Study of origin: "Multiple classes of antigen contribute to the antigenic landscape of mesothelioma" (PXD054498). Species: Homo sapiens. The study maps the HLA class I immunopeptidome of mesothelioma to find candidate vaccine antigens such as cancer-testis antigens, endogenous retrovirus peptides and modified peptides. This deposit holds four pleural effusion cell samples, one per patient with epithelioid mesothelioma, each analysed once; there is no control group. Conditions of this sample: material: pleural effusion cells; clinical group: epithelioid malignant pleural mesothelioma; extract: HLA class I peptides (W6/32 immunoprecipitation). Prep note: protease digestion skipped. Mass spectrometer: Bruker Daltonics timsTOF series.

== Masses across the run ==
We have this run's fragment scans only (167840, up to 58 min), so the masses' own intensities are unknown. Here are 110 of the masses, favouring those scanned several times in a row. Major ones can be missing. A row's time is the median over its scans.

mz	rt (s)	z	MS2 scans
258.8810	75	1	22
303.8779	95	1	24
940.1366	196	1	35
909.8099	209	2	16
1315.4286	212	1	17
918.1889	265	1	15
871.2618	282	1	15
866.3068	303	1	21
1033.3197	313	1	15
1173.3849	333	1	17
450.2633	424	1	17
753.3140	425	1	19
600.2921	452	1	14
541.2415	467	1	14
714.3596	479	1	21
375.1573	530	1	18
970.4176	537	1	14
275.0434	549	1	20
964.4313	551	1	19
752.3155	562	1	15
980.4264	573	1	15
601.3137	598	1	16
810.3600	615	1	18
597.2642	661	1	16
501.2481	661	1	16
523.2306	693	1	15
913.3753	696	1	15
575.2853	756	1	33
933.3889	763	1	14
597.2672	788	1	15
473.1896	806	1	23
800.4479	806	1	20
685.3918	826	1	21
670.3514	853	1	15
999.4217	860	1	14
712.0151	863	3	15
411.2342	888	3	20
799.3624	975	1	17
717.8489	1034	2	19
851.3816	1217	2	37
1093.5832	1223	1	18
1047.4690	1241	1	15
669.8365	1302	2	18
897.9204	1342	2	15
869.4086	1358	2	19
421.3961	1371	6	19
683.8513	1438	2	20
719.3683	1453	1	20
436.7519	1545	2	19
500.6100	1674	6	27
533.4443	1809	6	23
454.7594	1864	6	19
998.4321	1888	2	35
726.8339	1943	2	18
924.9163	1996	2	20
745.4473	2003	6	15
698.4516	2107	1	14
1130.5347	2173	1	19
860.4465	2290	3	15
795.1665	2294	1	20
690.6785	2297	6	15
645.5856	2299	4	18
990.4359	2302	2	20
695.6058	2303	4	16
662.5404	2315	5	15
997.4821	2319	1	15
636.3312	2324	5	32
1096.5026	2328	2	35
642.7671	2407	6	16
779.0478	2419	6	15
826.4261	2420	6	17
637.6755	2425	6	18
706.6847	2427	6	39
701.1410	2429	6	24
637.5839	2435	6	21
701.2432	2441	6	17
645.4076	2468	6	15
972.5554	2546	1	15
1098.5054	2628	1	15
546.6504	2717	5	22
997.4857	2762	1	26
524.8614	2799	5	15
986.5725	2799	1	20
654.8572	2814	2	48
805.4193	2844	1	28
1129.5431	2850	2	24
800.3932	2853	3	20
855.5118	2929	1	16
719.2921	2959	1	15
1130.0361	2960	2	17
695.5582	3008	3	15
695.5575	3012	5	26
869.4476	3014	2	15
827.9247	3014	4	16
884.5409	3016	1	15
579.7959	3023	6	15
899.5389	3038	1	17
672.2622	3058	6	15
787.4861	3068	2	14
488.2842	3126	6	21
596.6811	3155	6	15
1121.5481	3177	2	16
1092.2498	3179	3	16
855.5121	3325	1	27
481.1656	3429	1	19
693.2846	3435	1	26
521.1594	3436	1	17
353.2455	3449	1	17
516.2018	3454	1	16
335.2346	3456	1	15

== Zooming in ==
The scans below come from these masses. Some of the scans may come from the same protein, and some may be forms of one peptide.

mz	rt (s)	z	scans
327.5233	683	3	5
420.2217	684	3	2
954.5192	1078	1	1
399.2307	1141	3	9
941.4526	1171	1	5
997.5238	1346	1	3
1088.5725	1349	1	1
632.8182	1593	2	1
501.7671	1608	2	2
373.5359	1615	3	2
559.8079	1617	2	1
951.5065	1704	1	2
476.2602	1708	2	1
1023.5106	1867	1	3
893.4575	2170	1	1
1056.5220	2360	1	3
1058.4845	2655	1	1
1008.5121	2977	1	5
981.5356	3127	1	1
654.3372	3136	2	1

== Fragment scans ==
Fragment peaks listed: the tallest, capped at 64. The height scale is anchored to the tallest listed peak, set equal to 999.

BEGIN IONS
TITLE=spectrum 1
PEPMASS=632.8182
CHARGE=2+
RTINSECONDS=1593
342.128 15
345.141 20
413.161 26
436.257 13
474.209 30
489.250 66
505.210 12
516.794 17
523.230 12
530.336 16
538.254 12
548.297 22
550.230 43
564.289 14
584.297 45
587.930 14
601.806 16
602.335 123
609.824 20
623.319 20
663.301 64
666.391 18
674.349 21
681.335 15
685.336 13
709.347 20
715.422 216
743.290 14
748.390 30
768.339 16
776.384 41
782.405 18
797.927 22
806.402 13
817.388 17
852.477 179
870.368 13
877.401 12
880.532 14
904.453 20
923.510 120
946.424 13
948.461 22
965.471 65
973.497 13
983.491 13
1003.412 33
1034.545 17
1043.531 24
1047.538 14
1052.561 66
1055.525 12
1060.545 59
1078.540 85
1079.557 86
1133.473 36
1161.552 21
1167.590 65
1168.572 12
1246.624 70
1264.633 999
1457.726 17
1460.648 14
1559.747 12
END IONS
Peptide candidates: {"PDEAHLIQRW": "very high"}
Source protein: DNA polymerase epsilon catalytic subunit A (POLE, Q07864)
Peak assignments: y3 at 489.250 | y4 at 602.335 | y5 at 715.422 | y6 at 852.477 | y7 at 923.510 | y8 at 1052.561 | y9 at 1167.590 | y9^2 at 584.297 | b3 at 342.128 | b4 at 413.161 | b5 at 550.230 | b6 at 663.301 | b7 at 776.384 | b8 at 904.453 | b9 at 1060.545 | y8-18 at 1034.545 | b9-17 at 1043.531 | a7 at 748.390 | prec at 1264.633

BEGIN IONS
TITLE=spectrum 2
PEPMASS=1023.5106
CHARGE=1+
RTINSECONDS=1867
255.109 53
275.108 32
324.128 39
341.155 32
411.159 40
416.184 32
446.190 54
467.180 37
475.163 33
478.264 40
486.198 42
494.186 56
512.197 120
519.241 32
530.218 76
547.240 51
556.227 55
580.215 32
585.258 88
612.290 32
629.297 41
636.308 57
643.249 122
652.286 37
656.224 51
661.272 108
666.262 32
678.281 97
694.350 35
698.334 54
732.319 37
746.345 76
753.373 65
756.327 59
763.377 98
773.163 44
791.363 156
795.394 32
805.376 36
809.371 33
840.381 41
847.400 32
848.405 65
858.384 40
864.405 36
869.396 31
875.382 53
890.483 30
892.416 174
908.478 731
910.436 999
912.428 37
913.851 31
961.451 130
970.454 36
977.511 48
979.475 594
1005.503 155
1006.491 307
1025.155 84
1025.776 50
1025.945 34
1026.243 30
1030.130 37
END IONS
Peptide candidates: {"DRSSTMLTL": "very high"}
Source protein: Inactive histone-lysine N-methyltransferase 2E (KMT2E, Q8IZD2)
Peak assignments: y8 at 908.478 | b4 at 446.190 | b5 at 547.240 | b6 at 678.281 | b7 at 791.363 | b8 at 892.416 | b5-17 at 530.218 | b8-17 at 875.382 | a5 at 519.241 | a7 at 763.377 | a8 at 864.405 | prec-18 at 1005.503

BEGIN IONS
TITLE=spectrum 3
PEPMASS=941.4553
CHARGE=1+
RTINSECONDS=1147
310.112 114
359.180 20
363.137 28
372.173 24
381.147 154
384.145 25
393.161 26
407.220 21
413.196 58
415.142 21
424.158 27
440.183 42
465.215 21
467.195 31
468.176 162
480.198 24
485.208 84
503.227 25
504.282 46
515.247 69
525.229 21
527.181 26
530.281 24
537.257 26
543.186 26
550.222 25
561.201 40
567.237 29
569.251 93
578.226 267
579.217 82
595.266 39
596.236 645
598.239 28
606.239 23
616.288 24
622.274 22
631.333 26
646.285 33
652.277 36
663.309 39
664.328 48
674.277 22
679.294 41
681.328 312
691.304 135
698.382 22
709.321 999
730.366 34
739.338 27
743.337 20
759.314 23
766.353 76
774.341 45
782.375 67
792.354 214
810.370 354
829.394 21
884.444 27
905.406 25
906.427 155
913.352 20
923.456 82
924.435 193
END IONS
Peptide candidates: {"GHDASQITL": "very high"}
Source protein: Negative elongation factor C/D (NELFCD, Q8IXH7)
Peak assignments: y8 at 884.444 | b3 at 310.112 | b4 at 381.147 | b5 at 468.176 | b6 at 596.236 | b7 at 709.321 | b8 at 810.370 | y7-17 at 730.366 | b4-18 at 363.137 | b6-18 at 578.226 | b6-17 at 579.217 | b7-18 at 691.304 | b8-18 at 792.354 | a5 at 440.183 | a7 at 681.328 | a8 at 782.375 | prec-18 at 923.456 | prec-17 at 924.435

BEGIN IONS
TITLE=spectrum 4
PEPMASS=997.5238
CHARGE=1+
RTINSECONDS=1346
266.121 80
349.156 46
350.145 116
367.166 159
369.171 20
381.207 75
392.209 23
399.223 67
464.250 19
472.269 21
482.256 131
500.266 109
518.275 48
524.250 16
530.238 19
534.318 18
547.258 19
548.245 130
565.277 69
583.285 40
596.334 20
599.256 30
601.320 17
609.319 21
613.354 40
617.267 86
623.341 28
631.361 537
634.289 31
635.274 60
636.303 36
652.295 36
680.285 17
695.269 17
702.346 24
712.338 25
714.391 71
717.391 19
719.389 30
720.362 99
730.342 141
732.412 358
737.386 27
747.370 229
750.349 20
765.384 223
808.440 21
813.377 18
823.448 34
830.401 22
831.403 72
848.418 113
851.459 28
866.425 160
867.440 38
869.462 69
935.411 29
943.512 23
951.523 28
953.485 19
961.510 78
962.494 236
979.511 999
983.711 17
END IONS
Peptide candidates: {"QHTPTSITL": "very high"}
Source protein: Inactive histone-lysine N-methyltransferase 2E (KMT2E, Q8IZD2) (or a close relative)
Peak assignments: y5 at 534.318 | y6 at 631.361 | y7 at 732.412 | y8 at 869.462 | b2 at 266.121 | b3 at 367.166 | b5 at 565.277 | b6 at 652.295 | b7 at 765.384 | b8 at 866.425 | y6-18 at 613.354 | y7-18 at 714.391 | y8-18 at 851.459 | b5-18 at 547.258 | b5-17 at 548.245 | b6-18 at 634.289 | b6-17 at 635.274 | b7-18 at 747.370 | b8-18 at 848.418 | a7 at 737.386 | prec-18 at 979.511 | internal PTSI at 399.223 | internal PTSIT at 500.266 | b8+i at 867.440

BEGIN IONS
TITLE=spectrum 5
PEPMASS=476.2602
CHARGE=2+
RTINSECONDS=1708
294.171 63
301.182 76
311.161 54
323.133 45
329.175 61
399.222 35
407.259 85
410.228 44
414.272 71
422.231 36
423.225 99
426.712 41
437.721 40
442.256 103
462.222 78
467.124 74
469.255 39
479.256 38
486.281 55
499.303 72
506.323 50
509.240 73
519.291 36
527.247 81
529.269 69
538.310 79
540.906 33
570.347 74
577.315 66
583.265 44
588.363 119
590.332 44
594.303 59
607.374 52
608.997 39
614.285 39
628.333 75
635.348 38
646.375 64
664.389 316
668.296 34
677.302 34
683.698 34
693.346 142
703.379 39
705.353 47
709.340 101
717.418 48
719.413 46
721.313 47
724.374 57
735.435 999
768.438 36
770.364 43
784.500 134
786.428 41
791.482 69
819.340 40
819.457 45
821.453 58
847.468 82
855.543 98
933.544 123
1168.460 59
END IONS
Peptide candidates: {"SEAGTVLKF": "very high"}
Source protein: Semaphorin-6B (SEMA6B, Q9H3T3)
Peak assignments: y2 at 294.171 | y3 at 407.259 | y4 at 506.323 | y5 at 607.374 | y6 at 664.389 | y7 at 735.435 | b8 at 786.428 | y5-17 at 590.332 | y6-18 at 646.375 | y7-18 at 717.418 | y8-17 at 847.468 | b6-18 at 527.247 | b8-18 at 768.438 | internal AGTV at 329.175

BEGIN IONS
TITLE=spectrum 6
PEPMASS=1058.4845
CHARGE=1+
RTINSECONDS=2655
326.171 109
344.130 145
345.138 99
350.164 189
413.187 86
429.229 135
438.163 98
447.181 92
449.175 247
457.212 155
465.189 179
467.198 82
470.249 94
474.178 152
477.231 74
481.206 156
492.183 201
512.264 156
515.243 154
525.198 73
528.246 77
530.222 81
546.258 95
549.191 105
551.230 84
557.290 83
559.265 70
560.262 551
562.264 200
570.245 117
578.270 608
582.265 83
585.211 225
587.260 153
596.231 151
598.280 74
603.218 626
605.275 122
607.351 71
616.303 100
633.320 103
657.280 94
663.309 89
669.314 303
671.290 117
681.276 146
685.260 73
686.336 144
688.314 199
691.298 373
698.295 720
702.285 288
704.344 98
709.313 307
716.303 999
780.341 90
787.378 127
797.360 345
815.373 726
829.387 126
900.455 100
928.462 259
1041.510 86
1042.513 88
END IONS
Peptide candidates: {"YAIETMPSF": "high"}
Source protein: Rho guanine nucleotide exchange factor 35 (ARHGEF35, A5YM69) (or a close relative)
Peak assignments: y3 at 350.164 | y4 at 481.206 | y5 at 582.265 | b4 at 477.231 | b5 at 578.270 | b6 at 709.313 | b5-18 at 560.262 | b6-18 at 691.298

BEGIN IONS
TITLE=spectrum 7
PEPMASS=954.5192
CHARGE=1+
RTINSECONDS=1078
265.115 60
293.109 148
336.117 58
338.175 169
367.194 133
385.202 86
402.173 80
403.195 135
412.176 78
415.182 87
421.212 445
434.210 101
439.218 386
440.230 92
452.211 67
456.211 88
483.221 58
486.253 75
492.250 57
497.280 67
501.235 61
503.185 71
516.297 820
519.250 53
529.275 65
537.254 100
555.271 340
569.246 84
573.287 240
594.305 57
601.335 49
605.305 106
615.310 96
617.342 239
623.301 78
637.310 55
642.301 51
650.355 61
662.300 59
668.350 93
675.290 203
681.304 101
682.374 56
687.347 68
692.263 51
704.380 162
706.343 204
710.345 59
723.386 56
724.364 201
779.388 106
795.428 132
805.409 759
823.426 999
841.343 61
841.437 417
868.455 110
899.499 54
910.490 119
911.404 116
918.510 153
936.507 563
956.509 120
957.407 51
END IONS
Peptide candidates: {"IHSTPSTVL": "very high"}
Source protein: Kelch-like protein 22 (KLHL22, Q53GT1)
Peak assignments: y5 at 516.297 | y6 at 617.342 | y7 at 704.380 | y8 at 841.437 | b3 at 338.175 | b4 at 439.218 | b6 at 623.301 | b7 at 724.364 | b8 at 823.426 | b4-18 at 421.212 | b6-18 at 605.305 | b7-18 at 706.343 | b8-18 at 805.409 | a8 at 795.428 | prec-18 at 936.507 | internal PSTV at 385.202

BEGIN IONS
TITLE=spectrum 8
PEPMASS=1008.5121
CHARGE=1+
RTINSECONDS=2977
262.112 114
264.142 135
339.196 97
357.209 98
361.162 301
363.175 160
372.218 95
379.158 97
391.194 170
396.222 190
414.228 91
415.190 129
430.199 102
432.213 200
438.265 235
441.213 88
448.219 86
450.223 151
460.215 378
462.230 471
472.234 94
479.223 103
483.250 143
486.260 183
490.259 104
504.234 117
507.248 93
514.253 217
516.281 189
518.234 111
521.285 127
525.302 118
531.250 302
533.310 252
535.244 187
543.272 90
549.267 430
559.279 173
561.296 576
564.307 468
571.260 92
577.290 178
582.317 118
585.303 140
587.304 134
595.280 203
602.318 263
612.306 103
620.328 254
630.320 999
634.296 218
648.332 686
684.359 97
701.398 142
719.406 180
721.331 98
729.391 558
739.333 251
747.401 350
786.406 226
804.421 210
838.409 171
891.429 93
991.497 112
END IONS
Peptide candidates: {"AVVSGFSVGW": "very high"}
Source protein: Semaphorin-6B (SEMA6B, Q9H3T3)
Peak assignments: y2 at 262.112 | y4 at 448.219 | y5 at 595.280 | y7 at 739.333 | y8 at 838.409 | b4 at 357.209 | b5 at 414.228 | b6 at 561.296 | b7 at 648.332 | b8 at 747.401 | b9 at 804.421 | y4-18 at 430.199 | y5-18 at 577.290 | y6-18 at 634.296 | y7-18 at 721.331 | b5-18 at 396.222 | b6-18 at 543.272 | b7-18 at 630.320 | b8-18 at 729.391 | b9-18 at 786.406 | a6 at 533.310 | a7 at 620.328 | a8 at 719.406 | prec-17 at 991.497 | internal SGFS at 379.158 | internal VSGF at 391.194

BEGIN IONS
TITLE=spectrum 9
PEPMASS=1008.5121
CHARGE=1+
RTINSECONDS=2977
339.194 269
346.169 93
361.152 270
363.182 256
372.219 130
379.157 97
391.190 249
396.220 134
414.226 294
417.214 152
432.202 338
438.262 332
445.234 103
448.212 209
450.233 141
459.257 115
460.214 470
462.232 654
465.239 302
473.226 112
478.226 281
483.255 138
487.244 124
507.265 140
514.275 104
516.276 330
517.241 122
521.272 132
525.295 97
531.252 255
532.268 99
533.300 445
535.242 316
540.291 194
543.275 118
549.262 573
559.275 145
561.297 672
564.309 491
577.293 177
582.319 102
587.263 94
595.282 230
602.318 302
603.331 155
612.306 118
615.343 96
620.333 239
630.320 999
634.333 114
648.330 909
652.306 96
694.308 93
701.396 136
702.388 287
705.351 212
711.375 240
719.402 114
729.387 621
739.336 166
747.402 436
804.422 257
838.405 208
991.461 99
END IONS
The same precursor as scan 8 and at about the same time. Recurring here: that scan's b6, b7, b8, b9, y4, y5, y7 and y8.
Peptide candidates: {"AVVSGFSVGW": "very high"}
Source protein: Semaphorin-6B (SEMA6B, Q9H3T3)
Peak assignments: y4 at 448.212 | y5 at 595.282 | y6 at 652.306 | y7 at 739.336 | y8 at 838.405 | b5 at 414.226 | b6 at 561.297 | b7 at 648.330 | b8 at 747.402 | b9 at 804.422 | b5-18 at 396.220 | b7-18 at 630.320 | b8-18 at 729.387 | a6 at 533.300 | a7 at 620.333 | a8 at 719.402 | prec-17 at 991.461 | internal SGFS at 379.157 | internal VSGF at 391.190

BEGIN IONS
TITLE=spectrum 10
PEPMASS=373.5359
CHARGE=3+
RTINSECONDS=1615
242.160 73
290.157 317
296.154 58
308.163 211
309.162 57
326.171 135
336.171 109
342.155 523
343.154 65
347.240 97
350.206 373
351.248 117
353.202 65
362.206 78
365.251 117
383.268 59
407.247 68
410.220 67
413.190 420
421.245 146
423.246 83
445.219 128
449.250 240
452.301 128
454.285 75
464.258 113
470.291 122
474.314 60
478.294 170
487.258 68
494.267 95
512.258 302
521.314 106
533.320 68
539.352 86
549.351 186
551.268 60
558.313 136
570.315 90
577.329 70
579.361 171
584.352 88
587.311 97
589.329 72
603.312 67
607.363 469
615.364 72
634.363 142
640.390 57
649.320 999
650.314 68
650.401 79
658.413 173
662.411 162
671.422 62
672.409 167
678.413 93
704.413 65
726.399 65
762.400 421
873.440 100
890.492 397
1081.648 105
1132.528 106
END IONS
Peptide candidates: {"DLKIHVAHW": "very high"}
Source protein: DNA polymerase epsilon catalytic subunit A (POLE, Q07864)
Peak assignments: y2 at 342.155 | y3 at 413.190 | y4 at 512.258 | y5 at 649.320 | y6 at 762.400 | y7 at 890.492 | b4 at 470.291 | b5 at 607.363 | b8-17^2 at 449.250 | a5 at 579.361 | y2+i at 343.154 | y5+i at 650.314

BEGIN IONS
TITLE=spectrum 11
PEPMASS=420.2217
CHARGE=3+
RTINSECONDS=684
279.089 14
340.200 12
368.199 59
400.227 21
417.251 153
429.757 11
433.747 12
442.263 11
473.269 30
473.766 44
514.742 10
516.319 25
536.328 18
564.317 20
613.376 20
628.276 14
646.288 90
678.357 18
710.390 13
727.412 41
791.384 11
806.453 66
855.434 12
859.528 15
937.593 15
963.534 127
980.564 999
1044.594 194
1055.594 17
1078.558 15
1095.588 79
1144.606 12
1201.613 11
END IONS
Peptide candidates: {"YDPRNPVNKR": "very high"}
Source protein: Spliceosome-associated protein CWC27 homolog (CWC27, Q6UX04)
Peak assignments: y3 at 417.251 | y4 at 516.319 | y5 at 613.376 | y6 at 727.412 | y7^2 at 442.263 | y8 at 980.564 | y9 at 1095.588 | b5 at 646.288 | y3-17 at 400.227 | y6-17 at 710.390 | y7-17^2 at 433.747 | y8-17 at 963.534 | y9-17 at 1078.558 | b5-18 at 628.276 | internal PRN at 368.199 | internal PRNPV at 564.317 | internal PRNPVN at 678.357

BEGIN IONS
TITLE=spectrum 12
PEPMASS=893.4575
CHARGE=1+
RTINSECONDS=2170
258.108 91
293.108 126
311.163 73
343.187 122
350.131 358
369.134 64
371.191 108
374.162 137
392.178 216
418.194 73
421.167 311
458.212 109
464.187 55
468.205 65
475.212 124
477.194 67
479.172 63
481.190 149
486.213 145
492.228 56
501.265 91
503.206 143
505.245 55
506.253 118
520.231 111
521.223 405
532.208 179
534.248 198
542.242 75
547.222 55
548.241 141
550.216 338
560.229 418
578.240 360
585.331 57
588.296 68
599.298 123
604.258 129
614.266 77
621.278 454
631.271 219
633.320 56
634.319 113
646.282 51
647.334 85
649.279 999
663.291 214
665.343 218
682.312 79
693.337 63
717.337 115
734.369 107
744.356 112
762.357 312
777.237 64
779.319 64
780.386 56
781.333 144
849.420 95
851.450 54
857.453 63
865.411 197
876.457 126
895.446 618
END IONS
Peptide candidates: {"EVYEGALL": "high"}
Source protein: Kelch-like protein 22 (KLHL22, Q53GT1)
Peak assignments: y6 at 665.343 | b3 at 392.178 | b4 at 521.223 | b5 at 578.240 | b6 at 649.279 | b7 at 762.357 | y6-18 at 647.334 | b4-18 at 503.206 | b5-18 at 560.229 | b6-18 at 631.271 | b7-18 at 744.356 | a6 at 621.278 | a7 at 734.369 | internal EGA at 258.108 | internal YEG at 350.131 | internal EGAL at 371.191 | internal YEGA at 421.167

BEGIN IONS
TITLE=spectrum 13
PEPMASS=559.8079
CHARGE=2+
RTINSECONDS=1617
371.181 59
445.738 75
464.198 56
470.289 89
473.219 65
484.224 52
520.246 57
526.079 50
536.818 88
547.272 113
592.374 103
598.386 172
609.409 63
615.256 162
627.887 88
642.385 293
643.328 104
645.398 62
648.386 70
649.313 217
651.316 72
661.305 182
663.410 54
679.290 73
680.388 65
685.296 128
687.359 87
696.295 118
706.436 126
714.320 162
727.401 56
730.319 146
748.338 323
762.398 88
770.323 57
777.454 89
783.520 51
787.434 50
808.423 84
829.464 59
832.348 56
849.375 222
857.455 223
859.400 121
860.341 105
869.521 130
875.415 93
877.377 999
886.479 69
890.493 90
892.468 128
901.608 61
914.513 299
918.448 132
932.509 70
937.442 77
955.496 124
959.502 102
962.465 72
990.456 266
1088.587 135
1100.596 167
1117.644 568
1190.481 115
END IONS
Same neutral mass as scan 10, in a different charge state and at about the same time. Recurring here: scan 10's b4, y5, y6 and y7.
Peptide candidates: {"DLKIHVAHW": "high"}
Source protein: DNA polymerase epsilon catalytic subunit A (POLE, Q07864)
Peak assignments: y5 at 649.313 | y6 at 762.398 | y7 at 890.493 | b4 at 470.289 | b7 at 777.454 | b8 at 914.513

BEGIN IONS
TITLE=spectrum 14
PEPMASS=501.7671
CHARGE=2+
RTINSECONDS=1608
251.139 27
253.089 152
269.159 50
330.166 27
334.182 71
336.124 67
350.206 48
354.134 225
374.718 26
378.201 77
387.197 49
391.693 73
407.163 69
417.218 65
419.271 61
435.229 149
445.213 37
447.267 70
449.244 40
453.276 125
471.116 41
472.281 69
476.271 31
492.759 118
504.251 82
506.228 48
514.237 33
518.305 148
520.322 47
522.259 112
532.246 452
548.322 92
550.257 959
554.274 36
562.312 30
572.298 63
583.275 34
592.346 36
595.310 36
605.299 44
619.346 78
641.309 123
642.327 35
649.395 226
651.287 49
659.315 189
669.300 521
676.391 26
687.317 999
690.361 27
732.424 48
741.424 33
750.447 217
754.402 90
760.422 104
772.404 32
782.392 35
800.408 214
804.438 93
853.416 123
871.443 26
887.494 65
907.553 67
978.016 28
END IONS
Peptide candidates: {"DHTPVHLAL": "very high"}
Source protein: Negative elongation factor C/D (NELFCD, Q8IXH7)
Peak assignments: y4 at 453.276 | y6 at 649.395 | y7 at 750.447 | y8 at 887.494 | b2 at 253.089 | b3 at 354.134 | b5 at 550.257 | b6 at 687.317 | b7 at 800.408 | b8 at 871.443 | y7-18 at 732.424 | b3-18 at 336.124 | b5-18 at 532.246 | b6-18 at 669.300 | b7-18 at 782.392 | b7-18^2 at 391.693 | b8-18 at 853.416 | a5 at 522.259 | a6 at 659.315 | a7 at 772.404 | prec-18^2 at 492.759 | internal PVH at 334.182 | internal HTPV at 435.229 | internal PVHL at 447.267 | internal PVHLA at 518.305

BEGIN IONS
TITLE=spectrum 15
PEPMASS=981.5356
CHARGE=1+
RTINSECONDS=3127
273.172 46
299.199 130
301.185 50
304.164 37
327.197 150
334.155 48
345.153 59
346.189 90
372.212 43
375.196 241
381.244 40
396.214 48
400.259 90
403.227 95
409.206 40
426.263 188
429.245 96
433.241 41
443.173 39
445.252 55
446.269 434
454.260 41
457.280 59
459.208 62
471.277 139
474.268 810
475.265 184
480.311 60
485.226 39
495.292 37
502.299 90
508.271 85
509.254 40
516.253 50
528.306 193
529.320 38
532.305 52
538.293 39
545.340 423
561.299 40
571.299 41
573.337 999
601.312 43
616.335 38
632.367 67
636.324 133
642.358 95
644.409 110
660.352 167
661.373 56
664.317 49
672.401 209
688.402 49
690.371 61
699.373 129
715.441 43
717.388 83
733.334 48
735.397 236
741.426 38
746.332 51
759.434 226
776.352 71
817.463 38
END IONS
Peptide candidates: {"FVVGAVVSGF": "very high"}
Source protein: Semaphorin-6B (SEMA6B, Q9H3T3)
Peak assignments: y4 at 409.206 | y5 at 508.271 | y7 at 636.324 | y8 at 735.397 | b4 at 403.227 | b5 at 474.268 | b6 at 573.337 | b7 at 672.401 | b8 at 759.434 | y6-18 at 561.299 | y8-18 at 717.388 | b8-18 at 741.426 | a5 at 446.269 | a6 at 545.340 | a7 at 644.409 | internal VVGA at 327.197 | b5+i at 475.265

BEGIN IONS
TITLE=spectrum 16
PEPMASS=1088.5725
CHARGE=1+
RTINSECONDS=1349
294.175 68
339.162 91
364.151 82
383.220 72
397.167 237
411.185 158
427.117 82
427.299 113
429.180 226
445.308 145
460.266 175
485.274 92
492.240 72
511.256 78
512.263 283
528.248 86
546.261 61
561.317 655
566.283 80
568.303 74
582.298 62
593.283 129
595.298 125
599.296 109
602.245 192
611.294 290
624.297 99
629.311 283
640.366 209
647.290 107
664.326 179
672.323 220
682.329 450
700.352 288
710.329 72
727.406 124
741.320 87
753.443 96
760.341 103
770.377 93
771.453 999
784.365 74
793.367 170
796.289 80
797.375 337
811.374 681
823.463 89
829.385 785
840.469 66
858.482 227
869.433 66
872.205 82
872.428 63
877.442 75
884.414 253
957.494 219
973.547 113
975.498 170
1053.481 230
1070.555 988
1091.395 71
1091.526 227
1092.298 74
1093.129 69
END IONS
Peptide candidates: {"ETSPLTAEKL": "very high"}
Source protein: G1/S-specific cyclin-D2 (CCND2, P30279)
Peak assignments: y4 at 460.266 | y5 at 561.317 | y7 at 771.453 | y8 at 858.482 | b5 at 528.248 | b6 at 629.311 | b7 at 700.352 | b8 at 829.385 | b9 at 957.494 | y7-18 at 753.443 | y8-18 at 840.469 | b6-18 at 611.294 | b7-18 at 682.329 | b8-18 at 811.374 | prec-18 at 1070.555 | internal PLTA at 383.220 | internal PLTAE at 512.263 | internal PLTAEK at 640.366
Likely interfering peptide: DTLSSGVHSW, 1+, precursor 1088.49. Ions: y3 at 429.180 | b8 at 797.375 | y8 at 872.428 | b9 at 884.414

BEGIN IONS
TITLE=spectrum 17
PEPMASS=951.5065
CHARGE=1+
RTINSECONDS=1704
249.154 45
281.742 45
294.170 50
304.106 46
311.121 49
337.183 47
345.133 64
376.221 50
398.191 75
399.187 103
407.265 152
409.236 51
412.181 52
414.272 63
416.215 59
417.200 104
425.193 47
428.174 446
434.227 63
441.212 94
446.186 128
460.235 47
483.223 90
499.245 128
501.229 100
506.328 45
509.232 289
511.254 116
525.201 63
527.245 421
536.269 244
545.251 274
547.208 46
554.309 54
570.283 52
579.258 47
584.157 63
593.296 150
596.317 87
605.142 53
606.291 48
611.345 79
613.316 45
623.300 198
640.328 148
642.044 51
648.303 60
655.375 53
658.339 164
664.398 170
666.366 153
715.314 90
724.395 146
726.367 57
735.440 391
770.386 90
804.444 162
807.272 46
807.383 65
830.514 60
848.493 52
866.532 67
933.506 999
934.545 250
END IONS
The same neutral mass as scan 5, at another charge and at about the same time. Shared peaks include that scan's y2, y3, y4, y6 and y7.
Peptide candidates: {"SEAGTVLKF": "very high"}
Source protein: Semaphorin-6B (SEMA6B, Q9H3T3)
Peak assignments: y2 at 294.170 | y3 at 407.265 | y4 at 506.328 | y6 at 664.398 | y7 at 735.440 | b4 at 345.133 | b5 at 446.186 | b6 at 545.251 | b7 at 658.339 | b5-18 at 428.174 | b6-18 at 527.245 | b7-18 at 640.328 | prec-18 at 933.506

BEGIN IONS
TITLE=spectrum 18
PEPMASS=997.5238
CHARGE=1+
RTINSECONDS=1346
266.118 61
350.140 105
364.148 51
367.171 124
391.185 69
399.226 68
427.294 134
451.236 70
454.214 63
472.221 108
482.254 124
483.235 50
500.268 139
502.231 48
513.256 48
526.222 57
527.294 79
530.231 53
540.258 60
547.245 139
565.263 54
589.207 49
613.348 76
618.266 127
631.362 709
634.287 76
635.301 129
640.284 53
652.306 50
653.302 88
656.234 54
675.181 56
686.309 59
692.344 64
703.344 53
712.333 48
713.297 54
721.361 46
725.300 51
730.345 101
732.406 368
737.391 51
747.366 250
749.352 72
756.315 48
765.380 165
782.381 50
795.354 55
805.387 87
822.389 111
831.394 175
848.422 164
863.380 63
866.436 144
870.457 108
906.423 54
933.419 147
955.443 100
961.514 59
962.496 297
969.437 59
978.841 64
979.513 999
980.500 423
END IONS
The same precursor as scan 4 and at about the same time. Shared peaks include that scan's b2, b3, b5, b6, b7, b8, y6 and y7.
Peptide candidates: {"QHTPTSITL": "very high"}
Source protein: Inactive histone-lysine N-methyltransferase 2E (KMT2E, Q8IZD2) (or a close relative)
Peak assignments: y6 at 631.362 | y7 at 732.406 | b2 at 266.118 | b3 at 367.171 | b5 at 565.263 | b6 at 652.306 | b7 at 765.380 | b8 at 866.436 | y6-18 at 613.348 | b5-18 at 547.245 | b6-18 at 634.287 | b7-18 at 747.366 | b8-18 at 848.422 | a7 at 737.391 | prec-18 at 979.513 | prec-17 at 980.500 | internal PTSI at 399.226 | internal PTSIT at 500.268

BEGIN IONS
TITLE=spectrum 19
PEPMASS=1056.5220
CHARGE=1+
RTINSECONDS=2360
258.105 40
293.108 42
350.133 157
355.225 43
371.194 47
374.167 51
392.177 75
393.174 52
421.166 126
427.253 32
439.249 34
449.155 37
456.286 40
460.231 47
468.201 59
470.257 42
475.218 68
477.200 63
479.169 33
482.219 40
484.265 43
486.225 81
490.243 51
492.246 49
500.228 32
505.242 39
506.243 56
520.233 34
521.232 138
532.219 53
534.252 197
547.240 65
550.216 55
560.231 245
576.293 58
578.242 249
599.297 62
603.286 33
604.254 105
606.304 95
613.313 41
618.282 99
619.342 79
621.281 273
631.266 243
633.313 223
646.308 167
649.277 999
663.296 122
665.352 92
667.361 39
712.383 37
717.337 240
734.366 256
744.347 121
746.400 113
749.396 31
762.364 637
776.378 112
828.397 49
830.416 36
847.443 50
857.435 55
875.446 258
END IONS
Compared with scan 12, this peptide measures about 163.06 Da heavier. Shared peaks include that scan's b3, b4, b5, b6 and b7. Shifted by that mass: scan 12's y6 to 828.397 (y7 here).
Peptide candidates: {"EVYEGALLY": "very high"}
Source protein: Kelch-like protein 22 (KLHL22, Q53GT1)
Peak assignments: y6 at 665.352 | y7 at 828.397 | b3 at 392.177 | b4 at 521.232 | b5 at 578.242 | b6 at 649.277 | b7 at 762.364 | b8 at 875.446 | b5-18 at 560.231 | b6-18 at 631.266 | b7-18 at 744.347 | b8-18 at 857.435 | a6 at 621.281 | a7 at 734.366 | a8 at 847.443 | internal EGA at 258.105 | internal YE at 293.108 | internal YEG at 350.133 | internal EGAL at 371.194 | internal YEGA at 421.166

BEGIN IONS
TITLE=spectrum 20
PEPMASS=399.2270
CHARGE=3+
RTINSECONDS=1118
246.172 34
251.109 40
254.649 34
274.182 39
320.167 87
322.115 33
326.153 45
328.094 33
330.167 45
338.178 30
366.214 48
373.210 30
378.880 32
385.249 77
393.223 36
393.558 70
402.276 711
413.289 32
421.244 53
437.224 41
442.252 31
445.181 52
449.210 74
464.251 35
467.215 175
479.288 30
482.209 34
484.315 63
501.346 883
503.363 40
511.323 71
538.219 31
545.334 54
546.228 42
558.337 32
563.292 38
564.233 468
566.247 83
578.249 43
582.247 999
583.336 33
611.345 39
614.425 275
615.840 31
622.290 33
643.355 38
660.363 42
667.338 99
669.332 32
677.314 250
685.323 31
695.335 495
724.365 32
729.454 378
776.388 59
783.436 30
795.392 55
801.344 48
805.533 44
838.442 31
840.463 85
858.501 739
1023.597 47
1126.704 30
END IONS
Peptide candidates: {"HTVEDLVKVR": "very high"}
Source protein: DNA polymerase epsilon catalytic subunit A (POLE, Q07864)
Peak assignments: y2 at 274.182 | y3 at 402.276 | y4 at 501.346 | y5 at 614.425 | y6 at 729.454 | y7 at 858.501 | y8^2 at 479.288 | b3 at 338.178 | b4 at 467.215 | b5 at 582.247 | b6 at 695.335 | y3-17 at 385.249 | y4-17 at 484.315 | y7-18 at 840.463 | y7-17^2 at 421.244 | b3-18 at 320.167 | b4-18 at 449.210 | b5-18 at 564.233 | b6-18 at 677.314 | b7-18 at 776.388 | a6 at 667.338 | prec-18^3 at 393.223 | prec-17^3 at 393.558 | internal TVE at 330.167 | internal TVED at 445.181

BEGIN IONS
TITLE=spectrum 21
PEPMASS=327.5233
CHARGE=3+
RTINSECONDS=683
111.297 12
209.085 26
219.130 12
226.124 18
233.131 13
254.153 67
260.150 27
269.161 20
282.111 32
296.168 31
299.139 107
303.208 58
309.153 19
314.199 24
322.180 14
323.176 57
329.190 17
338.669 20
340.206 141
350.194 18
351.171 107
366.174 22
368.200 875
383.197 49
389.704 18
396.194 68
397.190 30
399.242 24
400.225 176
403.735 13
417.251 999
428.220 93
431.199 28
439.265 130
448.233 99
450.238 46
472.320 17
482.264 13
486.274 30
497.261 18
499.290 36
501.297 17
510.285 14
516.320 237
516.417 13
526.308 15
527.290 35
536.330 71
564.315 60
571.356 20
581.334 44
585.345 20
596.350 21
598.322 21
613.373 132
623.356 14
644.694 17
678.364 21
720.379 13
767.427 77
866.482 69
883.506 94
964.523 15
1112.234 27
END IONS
Compared with scan 11, the neutral mass is about 278.10 Da lighter. Recurring here: that scan's y3, y4 and y5. Shifted by that mass: scan 11's b5 to 368.200 (b3 here).
Peptide candidates: {"PRNPVNKR": "high"}
Source protein: Spliceosome-associated protein CWC27 homolog (CWC27, Q6UX04)
Peak assignments: y2 at 303.208 | y3 at 417.251 | y4 at 516.320 | y5 at 613.373 | y7 at 883.506 | b2 at 254.153 | b3 at 368.200 | b4^2 at 233.131 | b5 at 564.315 | b6 at 678.364 | b7^2 at 403.735 | y3-18 at 399.242 | y3-17 at 400.225 | y4-17 at 499.290 | y5-17 at 596.350 | y7-17 at 866.482 | b3-18 at 350.194 | b3-17 at 351.171 | b4-17 at 448.233 | a3 at 340.206 | a5 at 536.330 | internal PVNK at 439.265

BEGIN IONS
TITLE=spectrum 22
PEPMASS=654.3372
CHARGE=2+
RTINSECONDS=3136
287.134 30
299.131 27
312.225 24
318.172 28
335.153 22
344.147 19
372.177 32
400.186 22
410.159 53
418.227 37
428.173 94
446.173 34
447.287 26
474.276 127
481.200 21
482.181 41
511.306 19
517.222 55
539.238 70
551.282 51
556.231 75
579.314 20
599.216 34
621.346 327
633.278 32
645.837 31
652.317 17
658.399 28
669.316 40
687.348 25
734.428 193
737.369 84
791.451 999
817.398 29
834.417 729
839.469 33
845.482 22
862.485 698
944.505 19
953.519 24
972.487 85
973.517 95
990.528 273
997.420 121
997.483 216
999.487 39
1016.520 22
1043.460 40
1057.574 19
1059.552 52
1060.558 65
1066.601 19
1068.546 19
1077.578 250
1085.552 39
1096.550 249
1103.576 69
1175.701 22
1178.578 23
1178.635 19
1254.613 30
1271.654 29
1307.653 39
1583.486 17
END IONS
Peptide candidates: {"ETSQAGLFRLW": "very high"}
Source protein: DNA polymerase epsilon catalytic subunit A (POLE, Q07864)
Peak assignments: y2 at 318.172 | y3 at 474.276 | y4 at 621.346 | y5 at 734.428 | y6 at 791.451 | y7 at 862.485 | y9 at 1077.578 | y10 at 1178.635 | b4 at 446.173 | b5 at 517.222 | b10 at 1103.576 | y7-17 at 845.482 | y8-17 at 973.517 | y9-18 at 1059.552 | y9-17 at 1060.558 | b4-18 at 428.173 | b6-18 at 556.231 | b7-18 at 669.316 | b9-18 at 972.487 | b10-18 at 1085.552 | prec-17^2 at 645.837 | prec at 1307.653 | internal SQA at 287.134

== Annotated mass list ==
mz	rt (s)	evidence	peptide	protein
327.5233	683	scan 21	PRNPVNKR	CWC27
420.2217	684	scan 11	YDPRNPVNKR	CWC27
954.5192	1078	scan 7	IHSTPSTVL	KLHL22
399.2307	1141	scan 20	HTVEDLVKVR	POLE
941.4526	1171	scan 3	GHDASQITL	NELFCD
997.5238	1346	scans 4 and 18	QHTPTSITL	KMT2E (or a close relative)
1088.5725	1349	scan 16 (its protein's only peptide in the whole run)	ETSPLTAEKL	CCND2 (rests on one peptide)
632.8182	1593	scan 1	PDEAHLIQRW	POLE
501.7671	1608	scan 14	DHTPVHLAL	NELFCD
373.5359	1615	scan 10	DLKIHVAHW	POLE
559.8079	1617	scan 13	DLKIHVAHW	POLE
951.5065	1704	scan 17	SEAGTVLKF	SEMA6B
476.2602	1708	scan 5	SEAGTVLKF	SEMA6B
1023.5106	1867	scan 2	DRSSTMLTL	KMT2E
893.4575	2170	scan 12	EVYEGALL	KLHL22
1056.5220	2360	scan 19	EVYEGALLY	KLHL22
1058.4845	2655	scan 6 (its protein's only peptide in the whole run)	YAIETMPSF	ARHGEF35 (or a close relative) (rests on one peptide)
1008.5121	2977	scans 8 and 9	AVVSGFSVGW	SEMA6B
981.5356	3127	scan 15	FVVGAVVSGF	SEMA6B
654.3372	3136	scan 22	ETSQAGLFRLW	POLE

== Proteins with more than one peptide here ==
- Scans 1, 10, 13, 20 and 22: 4 peptides of DNA polymerase epsilon catalytic subunit A (POLE, Q07864). These scans cover residues 158-167, 235-243, 338-347 and 1338-1348 of its 2286 residues.
- Scans 2, 4 and 18: 2 peptides of Inactive histone-lysine N-methyltransferase 2E (KMT2E, Q8IZD2). These scans cover residues 207-215 and 971-979 of its 1858 residues. 1 of the peptides could also come from a close relative.
- Scans 3 and 14: 2 peptides of Negative elongation factor C/D (NELFCD, Q8IXH7). These scans cover residues 273-281 and 446-454 of its 590 residues.
- Scans 5, 8, 9, 15 and 17: 3 peptides of Semaphorin-6B (SEMA6B, Q9H3T3). These scans cover residues 449-457 and 607-620 of its 888 residues.
- Scans 7, 12 and 19: 3 peptides of Kelch-like protein 22 (KLHL22, Q53GT1). These scans cover residues 212-220 and 306-314 of its 634 residues.
- Scans 11 and 21: 2 peptides of Spliceosome-associated protein CWC27 homolog (CWC27, Q6UX04). These scans cover residues 447-456 of its 472 residues.